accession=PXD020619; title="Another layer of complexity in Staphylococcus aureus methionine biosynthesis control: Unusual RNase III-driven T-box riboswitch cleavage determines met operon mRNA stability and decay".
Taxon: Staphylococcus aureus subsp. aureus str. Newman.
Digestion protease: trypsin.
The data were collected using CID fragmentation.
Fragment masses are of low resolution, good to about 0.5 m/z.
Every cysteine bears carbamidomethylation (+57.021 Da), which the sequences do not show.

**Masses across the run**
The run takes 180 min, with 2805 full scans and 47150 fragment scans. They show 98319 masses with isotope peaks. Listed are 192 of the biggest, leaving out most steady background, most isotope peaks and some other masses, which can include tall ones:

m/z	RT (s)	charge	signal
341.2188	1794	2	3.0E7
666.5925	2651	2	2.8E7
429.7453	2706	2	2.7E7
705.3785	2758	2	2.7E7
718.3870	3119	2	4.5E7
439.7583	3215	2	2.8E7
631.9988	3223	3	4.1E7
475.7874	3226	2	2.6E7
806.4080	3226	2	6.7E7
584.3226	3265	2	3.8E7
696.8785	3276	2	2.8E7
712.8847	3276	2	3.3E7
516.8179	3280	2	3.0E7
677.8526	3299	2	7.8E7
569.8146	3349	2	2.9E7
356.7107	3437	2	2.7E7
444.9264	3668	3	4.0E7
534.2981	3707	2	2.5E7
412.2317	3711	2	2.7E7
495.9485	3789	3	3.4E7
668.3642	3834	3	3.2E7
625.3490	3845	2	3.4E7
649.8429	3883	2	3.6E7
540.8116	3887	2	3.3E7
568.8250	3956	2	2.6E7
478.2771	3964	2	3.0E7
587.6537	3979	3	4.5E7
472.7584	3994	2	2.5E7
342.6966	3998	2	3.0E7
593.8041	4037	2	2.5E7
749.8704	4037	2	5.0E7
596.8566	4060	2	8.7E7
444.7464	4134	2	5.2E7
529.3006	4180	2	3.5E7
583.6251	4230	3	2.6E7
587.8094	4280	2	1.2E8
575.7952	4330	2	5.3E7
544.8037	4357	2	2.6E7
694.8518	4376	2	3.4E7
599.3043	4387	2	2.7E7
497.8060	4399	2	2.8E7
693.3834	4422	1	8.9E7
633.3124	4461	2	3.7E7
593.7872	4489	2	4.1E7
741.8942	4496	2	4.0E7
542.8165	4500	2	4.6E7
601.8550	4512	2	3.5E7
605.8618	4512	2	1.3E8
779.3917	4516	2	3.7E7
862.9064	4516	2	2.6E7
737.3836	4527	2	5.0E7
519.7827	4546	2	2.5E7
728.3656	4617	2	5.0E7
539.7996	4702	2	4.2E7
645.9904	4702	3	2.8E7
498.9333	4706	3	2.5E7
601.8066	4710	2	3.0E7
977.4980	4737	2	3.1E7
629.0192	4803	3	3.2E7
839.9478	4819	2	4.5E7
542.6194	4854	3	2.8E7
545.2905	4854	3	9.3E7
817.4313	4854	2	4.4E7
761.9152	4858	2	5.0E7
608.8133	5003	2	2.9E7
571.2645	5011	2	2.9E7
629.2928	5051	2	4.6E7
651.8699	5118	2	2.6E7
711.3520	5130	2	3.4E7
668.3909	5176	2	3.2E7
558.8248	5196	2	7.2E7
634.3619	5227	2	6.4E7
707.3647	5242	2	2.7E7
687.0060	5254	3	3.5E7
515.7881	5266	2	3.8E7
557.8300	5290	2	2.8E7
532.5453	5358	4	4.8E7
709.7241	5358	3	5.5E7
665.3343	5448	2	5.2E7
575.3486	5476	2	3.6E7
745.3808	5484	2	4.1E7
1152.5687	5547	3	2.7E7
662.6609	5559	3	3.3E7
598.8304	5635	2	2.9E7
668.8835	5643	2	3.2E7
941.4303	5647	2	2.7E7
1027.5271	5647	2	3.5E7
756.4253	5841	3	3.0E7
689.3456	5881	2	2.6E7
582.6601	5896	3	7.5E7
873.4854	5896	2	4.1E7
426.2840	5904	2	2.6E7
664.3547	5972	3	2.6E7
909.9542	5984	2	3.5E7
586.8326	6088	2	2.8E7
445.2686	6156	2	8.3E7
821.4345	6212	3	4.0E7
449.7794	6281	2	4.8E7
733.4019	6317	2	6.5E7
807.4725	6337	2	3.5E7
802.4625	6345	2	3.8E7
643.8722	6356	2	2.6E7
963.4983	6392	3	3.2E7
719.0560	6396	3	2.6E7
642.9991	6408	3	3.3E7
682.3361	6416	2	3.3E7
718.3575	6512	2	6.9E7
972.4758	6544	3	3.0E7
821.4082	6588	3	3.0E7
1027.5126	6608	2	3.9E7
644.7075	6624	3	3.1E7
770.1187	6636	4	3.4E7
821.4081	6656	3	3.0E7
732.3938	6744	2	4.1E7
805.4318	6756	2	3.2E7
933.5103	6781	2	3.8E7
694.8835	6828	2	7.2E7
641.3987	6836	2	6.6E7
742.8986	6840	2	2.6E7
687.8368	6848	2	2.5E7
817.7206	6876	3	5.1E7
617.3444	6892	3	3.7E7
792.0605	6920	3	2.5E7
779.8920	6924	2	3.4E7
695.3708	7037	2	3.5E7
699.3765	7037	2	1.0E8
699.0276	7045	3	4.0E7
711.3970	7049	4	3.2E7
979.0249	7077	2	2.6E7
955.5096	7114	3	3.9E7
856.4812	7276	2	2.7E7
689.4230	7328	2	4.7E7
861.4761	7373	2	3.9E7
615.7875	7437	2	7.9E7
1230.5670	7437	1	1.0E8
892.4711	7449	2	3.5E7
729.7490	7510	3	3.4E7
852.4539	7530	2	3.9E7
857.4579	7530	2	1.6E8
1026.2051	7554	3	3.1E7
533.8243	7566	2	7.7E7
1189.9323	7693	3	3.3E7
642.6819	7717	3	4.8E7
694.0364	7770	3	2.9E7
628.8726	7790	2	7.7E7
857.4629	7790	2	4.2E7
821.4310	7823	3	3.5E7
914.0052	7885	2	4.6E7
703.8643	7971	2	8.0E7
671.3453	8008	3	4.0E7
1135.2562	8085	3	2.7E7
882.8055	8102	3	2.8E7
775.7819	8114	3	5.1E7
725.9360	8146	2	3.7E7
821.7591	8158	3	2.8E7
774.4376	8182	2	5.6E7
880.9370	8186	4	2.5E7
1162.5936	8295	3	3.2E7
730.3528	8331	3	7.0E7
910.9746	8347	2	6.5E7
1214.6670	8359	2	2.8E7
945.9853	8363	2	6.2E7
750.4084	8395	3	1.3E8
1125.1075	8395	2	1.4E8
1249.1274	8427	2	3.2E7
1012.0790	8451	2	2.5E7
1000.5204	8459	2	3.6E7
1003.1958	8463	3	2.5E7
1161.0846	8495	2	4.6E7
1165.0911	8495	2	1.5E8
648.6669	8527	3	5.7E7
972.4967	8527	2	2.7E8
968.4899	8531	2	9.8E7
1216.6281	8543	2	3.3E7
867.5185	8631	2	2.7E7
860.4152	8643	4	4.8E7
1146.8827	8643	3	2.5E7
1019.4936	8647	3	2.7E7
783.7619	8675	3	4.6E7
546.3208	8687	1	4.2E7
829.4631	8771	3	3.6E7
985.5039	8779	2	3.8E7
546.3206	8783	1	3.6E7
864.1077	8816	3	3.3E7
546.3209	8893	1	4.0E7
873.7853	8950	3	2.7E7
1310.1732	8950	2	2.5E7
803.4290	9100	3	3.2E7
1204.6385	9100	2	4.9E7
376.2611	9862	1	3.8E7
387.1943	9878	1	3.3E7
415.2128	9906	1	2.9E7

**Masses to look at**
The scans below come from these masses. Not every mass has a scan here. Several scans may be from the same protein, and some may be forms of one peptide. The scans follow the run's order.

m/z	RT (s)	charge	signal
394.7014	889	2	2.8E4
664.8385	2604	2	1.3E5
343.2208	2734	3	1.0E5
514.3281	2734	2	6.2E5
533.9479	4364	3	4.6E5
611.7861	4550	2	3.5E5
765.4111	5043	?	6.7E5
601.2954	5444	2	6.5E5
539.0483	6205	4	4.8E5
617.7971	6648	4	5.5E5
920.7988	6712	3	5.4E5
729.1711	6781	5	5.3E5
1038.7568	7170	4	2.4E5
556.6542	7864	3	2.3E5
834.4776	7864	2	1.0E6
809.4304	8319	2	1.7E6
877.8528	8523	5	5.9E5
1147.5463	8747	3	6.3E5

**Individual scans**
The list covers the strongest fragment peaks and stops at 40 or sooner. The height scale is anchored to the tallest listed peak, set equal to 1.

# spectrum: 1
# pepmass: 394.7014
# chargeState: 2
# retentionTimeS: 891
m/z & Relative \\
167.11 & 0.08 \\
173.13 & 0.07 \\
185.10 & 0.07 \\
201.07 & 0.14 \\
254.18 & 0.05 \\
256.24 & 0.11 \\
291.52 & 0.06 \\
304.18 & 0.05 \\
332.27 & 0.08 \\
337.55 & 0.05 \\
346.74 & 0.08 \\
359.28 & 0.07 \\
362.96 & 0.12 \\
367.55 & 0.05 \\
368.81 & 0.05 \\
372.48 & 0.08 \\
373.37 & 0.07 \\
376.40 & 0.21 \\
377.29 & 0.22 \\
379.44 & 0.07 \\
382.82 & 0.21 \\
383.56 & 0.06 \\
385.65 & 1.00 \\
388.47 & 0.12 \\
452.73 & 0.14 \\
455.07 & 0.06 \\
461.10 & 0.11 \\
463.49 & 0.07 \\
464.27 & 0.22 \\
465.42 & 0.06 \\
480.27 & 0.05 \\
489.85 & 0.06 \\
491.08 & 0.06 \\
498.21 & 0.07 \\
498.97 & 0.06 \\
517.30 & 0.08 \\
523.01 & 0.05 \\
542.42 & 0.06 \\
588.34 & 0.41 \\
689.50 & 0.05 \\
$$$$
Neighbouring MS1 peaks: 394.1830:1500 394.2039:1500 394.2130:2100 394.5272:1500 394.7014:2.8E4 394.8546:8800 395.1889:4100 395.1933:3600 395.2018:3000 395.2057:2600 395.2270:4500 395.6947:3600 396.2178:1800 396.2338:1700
Peptide call: VTATCAR(+10)
Conf.: firm, 99%
Other candidates: none
Protein: Aspartate-semialdehyde dehydrogenase (asd, A0A0H3KGC8)
Ion assignments: 185.10 y1, 256.24 y2, 517.30 y4, 588.34 y5, 689.50 y6, 201.07 b2, 167.11 y1-H2O, 254.18 b3-H2O, 173.13 a2, 385.65 p-H2O 2+

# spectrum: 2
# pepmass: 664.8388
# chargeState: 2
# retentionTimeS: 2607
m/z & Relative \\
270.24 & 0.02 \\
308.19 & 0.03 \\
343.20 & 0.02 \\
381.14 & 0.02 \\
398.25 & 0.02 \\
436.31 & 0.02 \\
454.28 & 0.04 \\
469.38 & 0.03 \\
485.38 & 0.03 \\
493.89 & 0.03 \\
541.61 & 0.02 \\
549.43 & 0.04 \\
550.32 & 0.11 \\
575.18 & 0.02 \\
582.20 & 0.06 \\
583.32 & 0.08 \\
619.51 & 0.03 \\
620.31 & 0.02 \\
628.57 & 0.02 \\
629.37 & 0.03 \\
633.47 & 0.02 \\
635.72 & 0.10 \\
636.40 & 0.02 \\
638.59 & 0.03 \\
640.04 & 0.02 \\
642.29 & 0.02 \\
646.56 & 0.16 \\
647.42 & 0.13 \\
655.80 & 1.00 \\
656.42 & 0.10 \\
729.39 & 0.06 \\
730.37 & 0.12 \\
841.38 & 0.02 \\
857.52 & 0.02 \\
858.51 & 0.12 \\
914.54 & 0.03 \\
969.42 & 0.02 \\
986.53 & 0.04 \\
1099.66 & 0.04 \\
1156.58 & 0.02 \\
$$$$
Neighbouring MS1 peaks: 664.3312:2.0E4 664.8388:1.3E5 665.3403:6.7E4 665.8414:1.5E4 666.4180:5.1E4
Peptide call: QTLQQFNAQDK(+8)
Conf.: firm, 99%
Other candidates: none
Protein: Ribosomal RNA small subunit methyltransferase E (NWMN_1480, A0A0H3K8T5)
Ion assignments: 270.24 y2, 398.25 y3, 469.38 y4, 583.32 y5, 730.37 y6, 858.51 y7, 986.53 y8, 493.89 y8 2+, 1099.66 y9, 550.32 y9 2+, 343.20 b3, 841.38 y7-NH3, 969.42 y8-NH3, 454.28 b4-NH3, 729.39 b6-NH3, 914.54 b8-NH3, 1156.58 b10-H2O, 655.80 p-H2O 2+

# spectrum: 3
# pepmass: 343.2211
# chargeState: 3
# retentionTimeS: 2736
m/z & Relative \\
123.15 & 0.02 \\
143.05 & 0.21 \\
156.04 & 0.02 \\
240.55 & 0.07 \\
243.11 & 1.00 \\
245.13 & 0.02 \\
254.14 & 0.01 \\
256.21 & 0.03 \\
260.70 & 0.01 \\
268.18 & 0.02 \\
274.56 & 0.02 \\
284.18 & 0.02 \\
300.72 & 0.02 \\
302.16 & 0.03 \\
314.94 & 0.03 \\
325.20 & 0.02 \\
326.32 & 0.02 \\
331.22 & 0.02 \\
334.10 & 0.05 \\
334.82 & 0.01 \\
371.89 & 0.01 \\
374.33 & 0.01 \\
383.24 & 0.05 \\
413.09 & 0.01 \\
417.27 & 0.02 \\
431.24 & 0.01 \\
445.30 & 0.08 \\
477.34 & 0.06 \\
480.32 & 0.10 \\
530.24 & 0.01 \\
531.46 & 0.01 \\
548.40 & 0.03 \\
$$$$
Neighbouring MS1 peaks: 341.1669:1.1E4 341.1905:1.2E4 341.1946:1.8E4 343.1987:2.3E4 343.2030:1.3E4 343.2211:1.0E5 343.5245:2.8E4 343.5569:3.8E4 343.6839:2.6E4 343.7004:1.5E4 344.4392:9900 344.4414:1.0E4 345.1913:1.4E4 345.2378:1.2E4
Peptide call: K(+8)ILNAPDLK(+8)
Conf.: firm, 98%
Other candidates: none
Protein: Aspartate-semialdehyde dehydrogenase (asd, A0A0H3KGC8)
Ion assignments: 383.24 y3, 480.32 y4, 240.55 y4 2+, 477.34 b4, 548.40 b5

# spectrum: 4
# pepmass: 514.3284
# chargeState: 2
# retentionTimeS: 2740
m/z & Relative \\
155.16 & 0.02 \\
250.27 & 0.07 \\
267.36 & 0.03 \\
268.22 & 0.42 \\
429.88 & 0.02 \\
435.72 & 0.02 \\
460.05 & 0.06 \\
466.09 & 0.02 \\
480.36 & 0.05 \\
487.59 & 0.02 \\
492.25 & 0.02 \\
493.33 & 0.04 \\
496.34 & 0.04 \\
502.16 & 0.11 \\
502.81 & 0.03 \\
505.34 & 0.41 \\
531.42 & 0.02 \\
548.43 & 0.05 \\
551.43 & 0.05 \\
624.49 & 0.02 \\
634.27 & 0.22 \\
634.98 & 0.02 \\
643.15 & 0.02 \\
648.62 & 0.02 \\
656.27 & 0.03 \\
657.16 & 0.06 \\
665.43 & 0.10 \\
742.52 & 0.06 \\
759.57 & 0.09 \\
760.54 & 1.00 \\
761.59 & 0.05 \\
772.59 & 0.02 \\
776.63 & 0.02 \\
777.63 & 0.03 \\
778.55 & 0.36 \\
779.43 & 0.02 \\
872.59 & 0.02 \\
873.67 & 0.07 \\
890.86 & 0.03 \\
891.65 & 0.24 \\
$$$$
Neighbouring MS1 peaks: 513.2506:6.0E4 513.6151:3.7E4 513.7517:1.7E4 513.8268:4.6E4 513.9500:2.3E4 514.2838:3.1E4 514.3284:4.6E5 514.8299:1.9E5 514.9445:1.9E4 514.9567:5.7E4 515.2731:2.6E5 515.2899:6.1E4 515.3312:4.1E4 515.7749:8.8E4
Peptide call: K(+8)ILNAPDLK(+8)
Conf.: firm, 99%
Other candidates: none
Protein: Aspartate-semialdehyde dehydrogenase (asd, A0A0H3KGC8)
Ion assignments: 155.16 y1, 268.22 y2, 480.36 y4, 551.43 y5, 665.43 y6, 778.55 y7, 891.65 y8, 548.43 b5, 760.54 b7, 531.42 b5-NH3, 742.52 b7-H2O, 505.34 p-H2O 2+, 779.43 y7 13C

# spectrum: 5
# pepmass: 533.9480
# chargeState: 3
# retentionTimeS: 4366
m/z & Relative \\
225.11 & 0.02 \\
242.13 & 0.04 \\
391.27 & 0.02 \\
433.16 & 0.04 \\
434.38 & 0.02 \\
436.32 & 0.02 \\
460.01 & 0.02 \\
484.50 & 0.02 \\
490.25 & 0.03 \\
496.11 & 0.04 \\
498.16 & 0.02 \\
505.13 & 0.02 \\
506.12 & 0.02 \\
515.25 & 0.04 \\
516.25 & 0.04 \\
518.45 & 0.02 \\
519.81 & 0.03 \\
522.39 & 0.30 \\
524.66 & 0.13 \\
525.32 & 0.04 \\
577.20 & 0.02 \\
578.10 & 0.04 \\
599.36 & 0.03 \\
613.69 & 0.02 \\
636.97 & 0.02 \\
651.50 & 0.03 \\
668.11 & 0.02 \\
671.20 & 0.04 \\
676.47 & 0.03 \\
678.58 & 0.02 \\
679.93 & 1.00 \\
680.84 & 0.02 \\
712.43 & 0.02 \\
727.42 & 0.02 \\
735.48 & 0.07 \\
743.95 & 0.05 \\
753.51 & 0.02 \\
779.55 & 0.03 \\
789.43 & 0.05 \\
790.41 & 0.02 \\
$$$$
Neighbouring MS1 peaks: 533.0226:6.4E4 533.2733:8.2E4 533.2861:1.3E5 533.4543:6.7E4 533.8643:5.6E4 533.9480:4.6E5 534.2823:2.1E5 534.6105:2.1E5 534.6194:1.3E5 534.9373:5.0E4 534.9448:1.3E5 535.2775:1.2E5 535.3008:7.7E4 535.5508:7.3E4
Peptide call: LQGFNTNILYHNR(+10)
Conf.: firm, 99%
Other candidates: none
Protein: D-isomer specific 2-hydroxyacid dehydrogenase (NWMN_0801, A0A0H3KBQ5)
Ion assignments: 599.36 y4, 679.93 y11 2+, 743.95 y12 2+, 242.13 b2, 225.11 b2-NH3

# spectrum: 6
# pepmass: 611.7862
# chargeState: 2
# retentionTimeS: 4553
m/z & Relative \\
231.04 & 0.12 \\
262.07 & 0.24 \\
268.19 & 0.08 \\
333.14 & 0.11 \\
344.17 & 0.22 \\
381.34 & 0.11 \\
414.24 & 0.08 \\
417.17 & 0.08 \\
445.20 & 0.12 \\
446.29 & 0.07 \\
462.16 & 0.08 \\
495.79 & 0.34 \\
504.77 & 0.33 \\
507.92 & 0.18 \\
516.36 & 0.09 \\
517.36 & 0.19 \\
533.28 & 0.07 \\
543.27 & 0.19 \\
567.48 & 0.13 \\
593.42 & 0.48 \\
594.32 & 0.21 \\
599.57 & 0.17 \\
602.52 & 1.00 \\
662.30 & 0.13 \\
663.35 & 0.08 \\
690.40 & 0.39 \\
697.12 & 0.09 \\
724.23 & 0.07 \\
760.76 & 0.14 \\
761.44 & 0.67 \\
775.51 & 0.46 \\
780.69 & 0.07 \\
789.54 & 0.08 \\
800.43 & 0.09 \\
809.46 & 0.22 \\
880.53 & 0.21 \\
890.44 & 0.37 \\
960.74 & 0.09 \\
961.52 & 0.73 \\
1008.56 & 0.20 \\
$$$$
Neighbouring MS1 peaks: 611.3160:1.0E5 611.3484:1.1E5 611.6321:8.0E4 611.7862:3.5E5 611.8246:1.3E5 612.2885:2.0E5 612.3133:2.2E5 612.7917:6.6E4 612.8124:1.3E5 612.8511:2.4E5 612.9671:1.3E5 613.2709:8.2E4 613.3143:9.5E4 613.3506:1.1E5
Peptide call: FNAEAFEQMK(+8)
Conf.: firm, 99%
Other candidates: none
Protein: D-isomer specific 2-hydroxyacid dehydrogenase (NWMN_0801, A0A0H3KBQ5)
Ion assignments: 414.24 y3, 543.27 y4, 690.40 y5, 761.44 y6, 381.34 y6 2+, 890.44 y7, 961.52 y8, 262.07 b2, 333.14 b3, 462.16 b4, 533.28 b5, 809.46 b7, 268.19 y2-H2O, 445.20 b4-NH3, 516.36 b5-NH3, 662.30 b6-H2O, 602.52 p-H2O 2+

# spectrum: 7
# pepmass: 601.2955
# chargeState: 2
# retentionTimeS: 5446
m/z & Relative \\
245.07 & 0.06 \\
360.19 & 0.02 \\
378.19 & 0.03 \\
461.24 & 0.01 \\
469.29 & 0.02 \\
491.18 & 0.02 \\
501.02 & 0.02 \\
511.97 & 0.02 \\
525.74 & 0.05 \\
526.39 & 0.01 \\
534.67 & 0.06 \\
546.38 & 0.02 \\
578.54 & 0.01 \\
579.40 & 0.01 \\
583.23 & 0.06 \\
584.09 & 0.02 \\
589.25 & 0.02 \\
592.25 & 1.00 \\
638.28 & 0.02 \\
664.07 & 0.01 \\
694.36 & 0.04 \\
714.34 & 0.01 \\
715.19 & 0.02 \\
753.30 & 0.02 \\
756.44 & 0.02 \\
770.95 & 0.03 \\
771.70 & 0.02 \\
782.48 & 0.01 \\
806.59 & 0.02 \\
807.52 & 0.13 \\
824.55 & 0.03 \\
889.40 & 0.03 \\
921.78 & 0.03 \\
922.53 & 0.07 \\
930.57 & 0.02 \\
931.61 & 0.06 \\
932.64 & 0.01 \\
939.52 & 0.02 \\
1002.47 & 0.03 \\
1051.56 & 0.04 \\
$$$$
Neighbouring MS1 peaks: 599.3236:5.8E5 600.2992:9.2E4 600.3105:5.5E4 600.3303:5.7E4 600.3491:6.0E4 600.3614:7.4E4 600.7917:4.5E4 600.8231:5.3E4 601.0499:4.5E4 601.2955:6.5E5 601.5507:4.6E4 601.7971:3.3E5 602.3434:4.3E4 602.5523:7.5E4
Peptide call: QAIK(+8)DFLDED
Conf.: firm, 99%
Other candidates: none
Protein: Regulatory protein MsrR (msrR, Q931S1)
Ion assignments: 378.19 y3, 491.18 y4, 889.40 y7, 1002.47 y8, 824.55 b7, 939.52 b8, 245.07 y2-H2O, 360.19 y3-H2O, 694.36 b6-NH3, 807.52 b7-NH3, 922.53 b8-NH3, 1051.56 b9-NH3, 592.25 p-H2O 2+

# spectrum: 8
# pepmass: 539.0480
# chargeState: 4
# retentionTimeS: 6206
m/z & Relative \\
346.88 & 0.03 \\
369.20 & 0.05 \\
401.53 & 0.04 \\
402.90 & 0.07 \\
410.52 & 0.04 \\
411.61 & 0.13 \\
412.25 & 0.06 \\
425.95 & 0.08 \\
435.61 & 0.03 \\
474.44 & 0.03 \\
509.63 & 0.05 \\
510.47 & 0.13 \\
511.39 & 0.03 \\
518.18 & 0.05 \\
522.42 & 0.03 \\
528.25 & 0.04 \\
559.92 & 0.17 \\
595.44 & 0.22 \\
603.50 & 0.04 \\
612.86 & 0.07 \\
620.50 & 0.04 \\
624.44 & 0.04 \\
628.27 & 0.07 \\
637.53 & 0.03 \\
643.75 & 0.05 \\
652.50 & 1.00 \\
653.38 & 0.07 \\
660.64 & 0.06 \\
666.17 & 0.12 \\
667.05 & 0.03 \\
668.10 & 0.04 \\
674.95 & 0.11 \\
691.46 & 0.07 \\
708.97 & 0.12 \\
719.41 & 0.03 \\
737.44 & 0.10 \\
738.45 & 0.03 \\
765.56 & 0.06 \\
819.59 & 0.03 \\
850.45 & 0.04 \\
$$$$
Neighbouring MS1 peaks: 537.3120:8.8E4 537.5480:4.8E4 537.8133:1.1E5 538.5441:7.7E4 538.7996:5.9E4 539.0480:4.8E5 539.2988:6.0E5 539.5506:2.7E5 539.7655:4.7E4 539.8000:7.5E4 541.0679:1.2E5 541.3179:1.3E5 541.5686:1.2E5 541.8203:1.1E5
Peptide call: no peptide assigned

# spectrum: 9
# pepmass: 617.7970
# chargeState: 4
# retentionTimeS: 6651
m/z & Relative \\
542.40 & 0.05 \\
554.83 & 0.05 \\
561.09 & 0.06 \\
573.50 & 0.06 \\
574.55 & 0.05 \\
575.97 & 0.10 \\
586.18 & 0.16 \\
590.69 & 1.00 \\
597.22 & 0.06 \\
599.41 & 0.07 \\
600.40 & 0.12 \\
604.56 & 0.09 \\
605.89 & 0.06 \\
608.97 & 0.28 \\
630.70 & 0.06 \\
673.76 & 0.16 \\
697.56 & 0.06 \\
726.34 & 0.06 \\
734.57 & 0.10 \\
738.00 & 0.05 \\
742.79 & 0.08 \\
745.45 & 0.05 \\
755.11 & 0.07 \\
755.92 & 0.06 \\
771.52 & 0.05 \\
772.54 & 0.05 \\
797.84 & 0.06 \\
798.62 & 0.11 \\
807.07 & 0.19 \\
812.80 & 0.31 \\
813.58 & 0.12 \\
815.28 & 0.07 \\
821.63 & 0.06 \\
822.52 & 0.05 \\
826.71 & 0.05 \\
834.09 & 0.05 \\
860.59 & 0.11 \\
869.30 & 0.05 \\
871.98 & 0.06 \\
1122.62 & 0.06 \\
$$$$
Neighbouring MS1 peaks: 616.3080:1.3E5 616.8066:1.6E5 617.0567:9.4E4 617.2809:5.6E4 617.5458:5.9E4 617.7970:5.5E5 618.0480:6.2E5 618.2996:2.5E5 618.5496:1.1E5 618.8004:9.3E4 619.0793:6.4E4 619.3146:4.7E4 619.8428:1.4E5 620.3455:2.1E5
Peptide call: R(+10)DDSLENTFHVWCTSDNLLK(+8)
Conf.: tentative, 60%
Other candidates: none
Protein: Aspartate-semialdehyde dehydrogenase (asd, A0A0H3KGC8), if the peptide is right
Ion assignments: 697.56 y6, 798.62 y7, 815.28 y13 2+, 871.98 y14 2+, 726.34 b6, 734.57 b18 3+, 604.56 b10-H2O 2+

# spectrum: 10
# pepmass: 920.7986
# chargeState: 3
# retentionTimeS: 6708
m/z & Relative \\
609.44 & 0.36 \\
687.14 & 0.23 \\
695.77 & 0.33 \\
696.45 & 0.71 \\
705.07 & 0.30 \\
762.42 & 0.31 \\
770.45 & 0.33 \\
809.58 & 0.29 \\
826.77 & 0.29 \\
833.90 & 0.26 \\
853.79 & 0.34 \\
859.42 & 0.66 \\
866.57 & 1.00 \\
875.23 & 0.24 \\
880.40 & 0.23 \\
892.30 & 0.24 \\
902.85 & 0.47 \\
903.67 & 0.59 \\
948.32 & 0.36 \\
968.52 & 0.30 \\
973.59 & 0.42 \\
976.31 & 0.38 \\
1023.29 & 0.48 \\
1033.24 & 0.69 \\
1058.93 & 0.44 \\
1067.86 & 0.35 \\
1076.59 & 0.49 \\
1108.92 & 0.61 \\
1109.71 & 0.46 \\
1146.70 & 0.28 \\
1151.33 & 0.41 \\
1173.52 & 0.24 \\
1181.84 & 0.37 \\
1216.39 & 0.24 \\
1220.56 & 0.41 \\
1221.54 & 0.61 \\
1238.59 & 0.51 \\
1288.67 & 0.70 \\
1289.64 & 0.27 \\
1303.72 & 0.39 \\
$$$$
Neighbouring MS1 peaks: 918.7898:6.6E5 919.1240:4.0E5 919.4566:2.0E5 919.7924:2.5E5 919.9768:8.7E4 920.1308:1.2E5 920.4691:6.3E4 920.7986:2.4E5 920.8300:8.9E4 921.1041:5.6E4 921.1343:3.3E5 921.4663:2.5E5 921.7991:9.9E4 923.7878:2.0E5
Peptide call: TAFINQHMNYSTMINQGISPILMK(+8)
Conf.: good, 90%
Other candidates: none
Protein: Uncharacterized protein (NWMN_2436, A0A0H3KAK9)
Ion assignments: 609.44 y5, 696.45 y6, 809.58 y7, 866.57 y8, 1220.56 b10, 705.07 b12 2+, 770.45 b13 2+, 826.77 b14 2+, 948.32 b16 2+, 1033.24 b18 2+, 1076.59 b19 2+, 1181.84 b21 2+, 1238.59 b22 2+, 1303.72 b23 2+, 875.23 b15-H2O 2+ or b15-NH3 2+

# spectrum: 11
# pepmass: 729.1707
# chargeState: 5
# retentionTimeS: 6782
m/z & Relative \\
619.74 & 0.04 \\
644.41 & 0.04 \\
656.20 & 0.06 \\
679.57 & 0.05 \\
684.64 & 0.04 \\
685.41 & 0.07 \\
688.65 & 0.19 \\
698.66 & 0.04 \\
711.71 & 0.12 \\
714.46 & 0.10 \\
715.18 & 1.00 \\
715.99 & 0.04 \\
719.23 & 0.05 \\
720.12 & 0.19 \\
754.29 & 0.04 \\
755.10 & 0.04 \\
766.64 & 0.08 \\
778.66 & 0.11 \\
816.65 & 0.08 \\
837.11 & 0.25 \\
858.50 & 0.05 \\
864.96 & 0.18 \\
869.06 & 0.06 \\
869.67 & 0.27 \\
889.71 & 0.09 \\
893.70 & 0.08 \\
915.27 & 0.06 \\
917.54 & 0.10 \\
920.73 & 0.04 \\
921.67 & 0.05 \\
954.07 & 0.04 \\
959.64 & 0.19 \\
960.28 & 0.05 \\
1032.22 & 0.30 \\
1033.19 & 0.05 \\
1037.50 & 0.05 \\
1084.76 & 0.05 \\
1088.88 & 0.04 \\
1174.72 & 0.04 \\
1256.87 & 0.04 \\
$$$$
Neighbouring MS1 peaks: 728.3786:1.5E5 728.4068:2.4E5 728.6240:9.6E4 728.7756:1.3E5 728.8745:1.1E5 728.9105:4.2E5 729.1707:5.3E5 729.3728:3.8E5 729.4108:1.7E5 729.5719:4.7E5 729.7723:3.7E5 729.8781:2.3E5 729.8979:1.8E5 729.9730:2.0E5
Peptide call: APEAYPHPIYNNVLPHIDVFLENGYTK(+8)EEQK(+8)
Conf.: fair, 75%
Other candidates: none
Protein: Aspartate-semialdehyde dehydrogenase (asd, A0A0H3KGC8), if the peptide is right
Ion assignments: 778.66 y6, 858.50 y14 2+, 915.27 y15 2+, 1032.22 y17 2+, 688.65 y17 3+, 889.71 y22 3+, 959.64 y24 3+, 714.46 b19 3+

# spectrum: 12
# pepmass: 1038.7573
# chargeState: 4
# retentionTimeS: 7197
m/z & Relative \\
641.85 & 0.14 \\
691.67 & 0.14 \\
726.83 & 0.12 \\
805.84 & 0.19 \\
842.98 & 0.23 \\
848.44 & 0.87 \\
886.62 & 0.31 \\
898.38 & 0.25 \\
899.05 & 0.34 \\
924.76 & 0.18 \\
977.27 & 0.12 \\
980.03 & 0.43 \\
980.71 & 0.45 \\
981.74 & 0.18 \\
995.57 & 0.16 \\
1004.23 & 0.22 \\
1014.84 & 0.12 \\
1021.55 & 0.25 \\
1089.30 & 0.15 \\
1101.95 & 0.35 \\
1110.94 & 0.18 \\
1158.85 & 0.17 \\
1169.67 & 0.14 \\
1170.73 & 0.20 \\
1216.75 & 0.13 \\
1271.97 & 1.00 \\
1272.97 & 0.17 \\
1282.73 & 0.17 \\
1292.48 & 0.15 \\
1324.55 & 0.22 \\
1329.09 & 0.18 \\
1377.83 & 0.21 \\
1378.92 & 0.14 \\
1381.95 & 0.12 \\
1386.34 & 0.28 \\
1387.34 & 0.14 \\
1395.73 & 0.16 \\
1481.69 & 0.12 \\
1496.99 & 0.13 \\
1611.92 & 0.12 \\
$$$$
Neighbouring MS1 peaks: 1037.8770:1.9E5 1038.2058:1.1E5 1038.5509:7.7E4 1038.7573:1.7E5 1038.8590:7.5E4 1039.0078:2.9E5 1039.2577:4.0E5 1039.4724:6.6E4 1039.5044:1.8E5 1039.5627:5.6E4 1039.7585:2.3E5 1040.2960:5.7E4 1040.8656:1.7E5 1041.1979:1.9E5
Peptide call: ALFDQDDR(+10)VVLVDNPENNEYPMAINSTNK(+8)DEVFVGR(+10)
Conf.: good, 90%
Other candidates: none
Protein: Aspartate-semialdehyde dehydrogenase (asd, A0A0H3KGC8)
Ion assignments: 898.38 y16 2+, 980.03 y17 2+, 1101.95 y19 2+, 1158.85 y20 2+, 1271.97 y22 2+, 848.44 y22 3+, 1386.34 y24 2+, 924.76 y24 3+, 1169.67 b10, 1282.73 b11, 641.85 b11 2+, 691.67 b12 2+, 805.84 b14 2+, 1329.09 y23 2+ or b23 2+, 1496.99 y13 or b13

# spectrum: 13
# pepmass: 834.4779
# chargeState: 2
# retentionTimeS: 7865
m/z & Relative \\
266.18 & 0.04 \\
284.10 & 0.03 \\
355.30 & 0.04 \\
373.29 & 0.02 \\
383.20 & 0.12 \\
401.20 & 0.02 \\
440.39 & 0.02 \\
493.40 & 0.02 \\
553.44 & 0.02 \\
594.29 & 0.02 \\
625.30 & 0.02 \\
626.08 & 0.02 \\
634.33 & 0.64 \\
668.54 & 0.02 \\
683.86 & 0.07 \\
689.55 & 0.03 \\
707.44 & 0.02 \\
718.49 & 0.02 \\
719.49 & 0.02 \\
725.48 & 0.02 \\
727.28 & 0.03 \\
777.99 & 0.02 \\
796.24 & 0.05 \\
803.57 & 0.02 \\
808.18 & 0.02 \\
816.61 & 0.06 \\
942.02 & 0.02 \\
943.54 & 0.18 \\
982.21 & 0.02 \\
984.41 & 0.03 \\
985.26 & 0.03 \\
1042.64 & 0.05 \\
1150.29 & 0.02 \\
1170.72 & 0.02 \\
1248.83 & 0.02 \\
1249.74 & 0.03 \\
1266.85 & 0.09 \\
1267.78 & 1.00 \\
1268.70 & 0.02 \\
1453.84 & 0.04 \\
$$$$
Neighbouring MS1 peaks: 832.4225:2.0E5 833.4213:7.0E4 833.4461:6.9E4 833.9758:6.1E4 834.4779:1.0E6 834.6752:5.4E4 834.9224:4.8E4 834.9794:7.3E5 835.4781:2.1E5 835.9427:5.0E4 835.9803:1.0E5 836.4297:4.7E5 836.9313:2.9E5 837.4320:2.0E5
Peptide call: ITSVPQVFQDILATK(+8)
Conf.: firm, 99%
Other candidates: none
Protein: Uncharacterized protein (NWMN_2436, A0A0H3KAK9)
Ion assignments: 440.39 y4, 553.44 y5, 668.54 y6, 943.54 y8, 1042.64 y9, 1170.72 y10, 1267.78 y11, 634.33 y11 2+, 683.86 y12 2+, 1453.84 y13, 727.28 y13 2+, 777.99 y14 2+, 401.20 b4, 725.48 b7, 1249.74 y11-H2O, 284.10 b3-H2O, 383.20 b4-H2O, 707.44 b7-H2O, 373.29 a4, 1268.70 y11 13C

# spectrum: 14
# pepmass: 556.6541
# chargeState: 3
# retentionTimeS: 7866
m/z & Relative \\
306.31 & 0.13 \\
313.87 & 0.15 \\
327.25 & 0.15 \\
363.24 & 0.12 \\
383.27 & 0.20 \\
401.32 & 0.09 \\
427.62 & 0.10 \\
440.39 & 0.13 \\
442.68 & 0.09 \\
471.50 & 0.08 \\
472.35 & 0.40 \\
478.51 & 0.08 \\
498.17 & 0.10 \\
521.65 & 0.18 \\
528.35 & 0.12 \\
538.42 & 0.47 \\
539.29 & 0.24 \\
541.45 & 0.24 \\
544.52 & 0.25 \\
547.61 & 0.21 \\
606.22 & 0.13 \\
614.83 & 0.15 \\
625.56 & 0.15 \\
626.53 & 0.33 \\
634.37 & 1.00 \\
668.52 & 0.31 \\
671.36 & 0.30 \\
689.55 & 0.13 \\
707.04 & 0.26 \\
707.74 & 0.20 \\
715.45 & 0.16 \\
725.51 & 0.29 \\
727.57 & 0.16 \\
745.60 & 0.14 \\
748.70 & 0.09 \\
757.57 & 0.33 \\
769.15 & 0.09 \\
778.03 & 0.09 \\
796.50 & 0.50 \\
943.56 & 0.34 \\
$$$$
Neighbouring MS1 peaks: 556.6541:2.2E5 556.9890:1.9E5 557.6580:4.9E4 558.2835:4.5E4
Same neutral mass as scan 13, at another charge and at about the same time. Shared peaks include that scan's b4, b7, y4, y6, y8, y11 2+, y13 2+ and y14 2+.
Peptide call: ITSVPQVFQDILATK(+8)
Conf.: firm, 99%
Other candidates: none
Protein: Uncharacterized protein (NWMN_2436, A0A0H3KAK9)
Ion assignments: 327.25 y3, 440.39 y4, 668.52 y6, 796.50 y7, 943.56 y8, 472.35 y8 2+, 634.37 y11 2+, 727.57 y13 2+, 778.03 y14 2+, 401.32 b4, 626.53 b6, 725.51 b7, 363.24 b7 2+, 614.83 b11 2+, 671.36 b12 2+, 707.04 b13 2+, 757.57 b14 2+, 625.56 y11-H2O 2+, 769.15 y14-H2O 2+, 383.27 b4-H2O, 748.70 b14-H2O 2+

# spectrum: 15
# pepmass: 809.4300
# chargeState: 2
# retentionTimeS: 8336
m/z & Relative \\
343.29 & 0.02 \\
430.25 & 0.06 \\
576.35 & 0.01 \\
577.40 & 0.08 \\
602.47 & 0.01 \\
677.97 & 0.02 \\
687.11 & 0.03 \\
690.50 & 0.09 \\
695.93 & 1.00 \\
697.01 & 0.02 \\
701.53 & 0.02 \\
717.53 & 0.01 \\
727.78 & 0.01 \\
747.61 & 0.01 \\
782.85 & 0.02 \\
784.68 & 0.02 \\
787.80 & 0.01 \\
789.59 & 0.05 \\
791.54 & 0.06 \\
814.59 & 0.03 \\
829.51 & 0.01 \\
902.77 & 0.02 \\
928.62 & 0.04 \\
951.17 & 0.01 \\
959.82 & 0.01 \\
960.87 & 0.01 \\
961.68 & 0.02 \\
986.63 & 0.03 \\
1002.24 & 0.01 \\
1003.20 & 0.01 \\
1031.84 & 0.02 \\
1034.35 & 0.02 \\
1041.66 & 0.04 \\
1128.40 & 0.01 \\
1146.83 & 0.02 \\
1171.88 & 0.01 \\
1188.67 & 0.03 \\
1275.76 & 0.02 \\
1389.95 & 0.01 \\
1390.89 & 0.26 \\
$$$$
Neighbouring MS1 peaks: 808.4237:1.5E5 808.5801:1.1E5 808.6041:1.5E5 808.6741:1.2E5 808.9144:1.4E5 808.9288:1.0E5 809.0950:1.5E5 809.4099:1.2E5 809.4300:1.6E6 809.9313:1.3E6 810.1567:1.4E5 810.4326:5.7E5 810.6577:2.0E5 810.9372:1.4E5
Peptide call: NIPFDELVLFSSAR(+10)
Conf.: firm, 99%
Other candidates: none
Protein: Aspartate-semialdehyde dehydrogenase (asd, A0A0H3KGC8)
Ion assignments: 343.29 y3, 430.25 y4, 577.40 y5, 690.50 y6, 789.59 y7, 1031.84 y9, 1146.83 y10, 1390.89 y12, 695.93 y12 2+, 829.51 b7, 928.62 b8, 1041.66 b9, 1188.67 b10, 687.11 y12-H2O 2+

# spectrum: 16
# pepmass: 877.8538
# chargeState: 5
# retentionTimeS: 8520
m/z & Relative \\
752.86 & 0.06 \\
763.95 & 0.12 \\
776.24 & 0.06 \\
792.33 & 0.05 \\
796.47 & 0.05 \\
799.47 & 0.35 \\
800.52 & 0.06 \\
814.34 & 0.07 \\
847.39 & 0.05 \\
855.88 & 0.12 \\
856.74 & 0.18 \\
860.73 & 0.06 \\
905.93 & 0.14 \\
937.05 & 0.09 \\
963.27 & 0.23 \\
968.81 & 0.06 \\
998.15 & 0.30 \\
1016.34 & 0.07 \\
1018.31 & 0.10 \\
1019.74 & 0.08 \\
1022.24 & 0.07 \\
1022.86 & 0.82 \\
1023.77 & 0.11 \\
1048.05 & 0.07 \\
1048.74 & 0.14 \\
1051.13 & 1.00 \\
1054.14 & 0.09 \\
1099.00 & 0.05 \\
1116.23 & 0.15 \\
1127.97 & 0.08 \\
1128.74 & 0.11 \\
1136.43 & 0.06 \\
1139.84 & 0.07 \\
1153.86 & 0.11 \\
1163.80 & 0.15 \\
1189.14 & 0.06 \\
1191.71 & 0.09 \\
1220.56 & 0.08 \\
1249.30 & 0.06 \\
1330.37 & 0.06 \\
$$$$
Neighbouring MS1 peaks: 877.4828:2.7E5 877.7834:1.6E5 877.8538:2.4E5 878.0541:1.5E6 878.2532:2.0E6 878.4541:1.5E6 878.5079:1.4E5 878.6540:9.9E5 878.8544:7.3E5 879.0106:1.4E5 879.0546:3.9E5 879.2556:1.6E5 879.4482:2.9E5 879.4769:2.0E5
Peptide call: GQIVDETALIDALDNK(+8)EILACGLDVLANEPIDHTHPLMGR(+10)
Conf.: good, 90%
Other candidates: none
Protein: D-isomer specific 2-hydroxyacid dehydrogenase (NWMN_0801, A0A0H3KBQ5)
Ion assignments: 763.95 y13 2+, 799.47 y14 2+, 855.88 y15 2+, 963.27 y17 2+, 1019.74 y18 2+, 1127.97 y20 2+, 1163.80 y21 2+, 1220.56 y22 2+, 1054.14 y28 3+, 1116.23 y30 3+, 1153.86 y31 3+, 814.34 b8, 796.47 b8-H2O

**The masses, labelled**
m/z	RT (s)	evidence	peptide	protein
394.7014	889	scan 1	VTATCAR(+10)	asd
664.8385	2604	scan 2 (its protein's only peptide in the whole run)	QTLQQFNAQDK(+8)	Ribosomal RNA small subunit methyltransferase E (A0A0H3K8T5) (rests on one peptide)
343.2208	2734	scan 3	K(+8)ILNAPDLK(+8)	asd
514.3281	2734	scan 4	K(+8)ILNAPDLK(+8)	asd
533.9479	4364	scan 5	LQGFNTNILYHNR(+10)	D-isomer specific 2-hydroxyacid dehydrogenase (A0A0H3KBQ5)
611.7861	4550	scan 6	FNAEAFEQMK(+8)	D-isomer specific 2-hydroxyacid dehydrogenase (A0A0H3KBQ5)
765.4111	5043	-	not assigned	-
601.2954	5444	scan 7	QAIK(+8)DFLDED	msrR
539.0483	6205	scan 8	not assigned	-
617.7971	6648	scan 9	R(+10)DDSLENTFHVWCTSDNLLK(+8) (uncertain)	asd, if the peptide is right
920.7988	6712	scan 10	TAFINQHMNYSTMINQGISPILMK(+8)	Uncharacterized protein (A0A0H3KAK9)
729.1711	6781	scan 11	APEAYPHPIYNNVLPHIDVFLENGYTK(+8)EEQK(+8) (uncertain)	asd, if the peptide is right
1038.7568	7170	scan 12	ALFDQDDR(+10)VVLVDNPENNEYPMAINSTNK(+8)DEVFVGR(+10)	asd
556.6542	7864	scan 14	ITSVPQVFQDILATK(+8)	Uncharacterized protein (A0A0H3KAK9)
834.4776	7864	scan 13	ITSVPQVFQDILATK(+8)	Uncharacterized protein (A0A0H3KAK9)
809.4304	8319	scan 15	NIPFDELVLFSSAR(+10)	asd
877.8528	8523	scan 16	GQIVDETALIDALDNK(+8)EILACGLDVLANEPIDHTHPLMGR(+10)	D-isomer specific 2-hydroxyacid dehydrogenase (A0A0H3KBQ5)
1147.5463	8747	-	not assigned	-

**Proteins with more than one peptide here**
- Scans 1, 3, 4, 12 and 15: 4 peptides of Aspartate-semialdehyde dehydrogenase (asd, A0A0H3KGC8). These scans cover residues 25-38, 211-226 and 252-287 of its 329 residues. Scans 9 and 11 may belong here too.
- Scans 5, 6 and 16: 3 peptides of D-isomer specific 2-hydroxyacid dehydrogenase (NWMN_0801, A0A0H3KBQ5). These scans cover residues 165-177, 218-227 and 238-277 of its 319 residues.
- Scans 10, 13 and 14: 2 peptides of Uncharacterized protein (NWMN_2436, A0A0H3KAK9). These scans cover residues 40-63 and 122-136 of its 136 residues.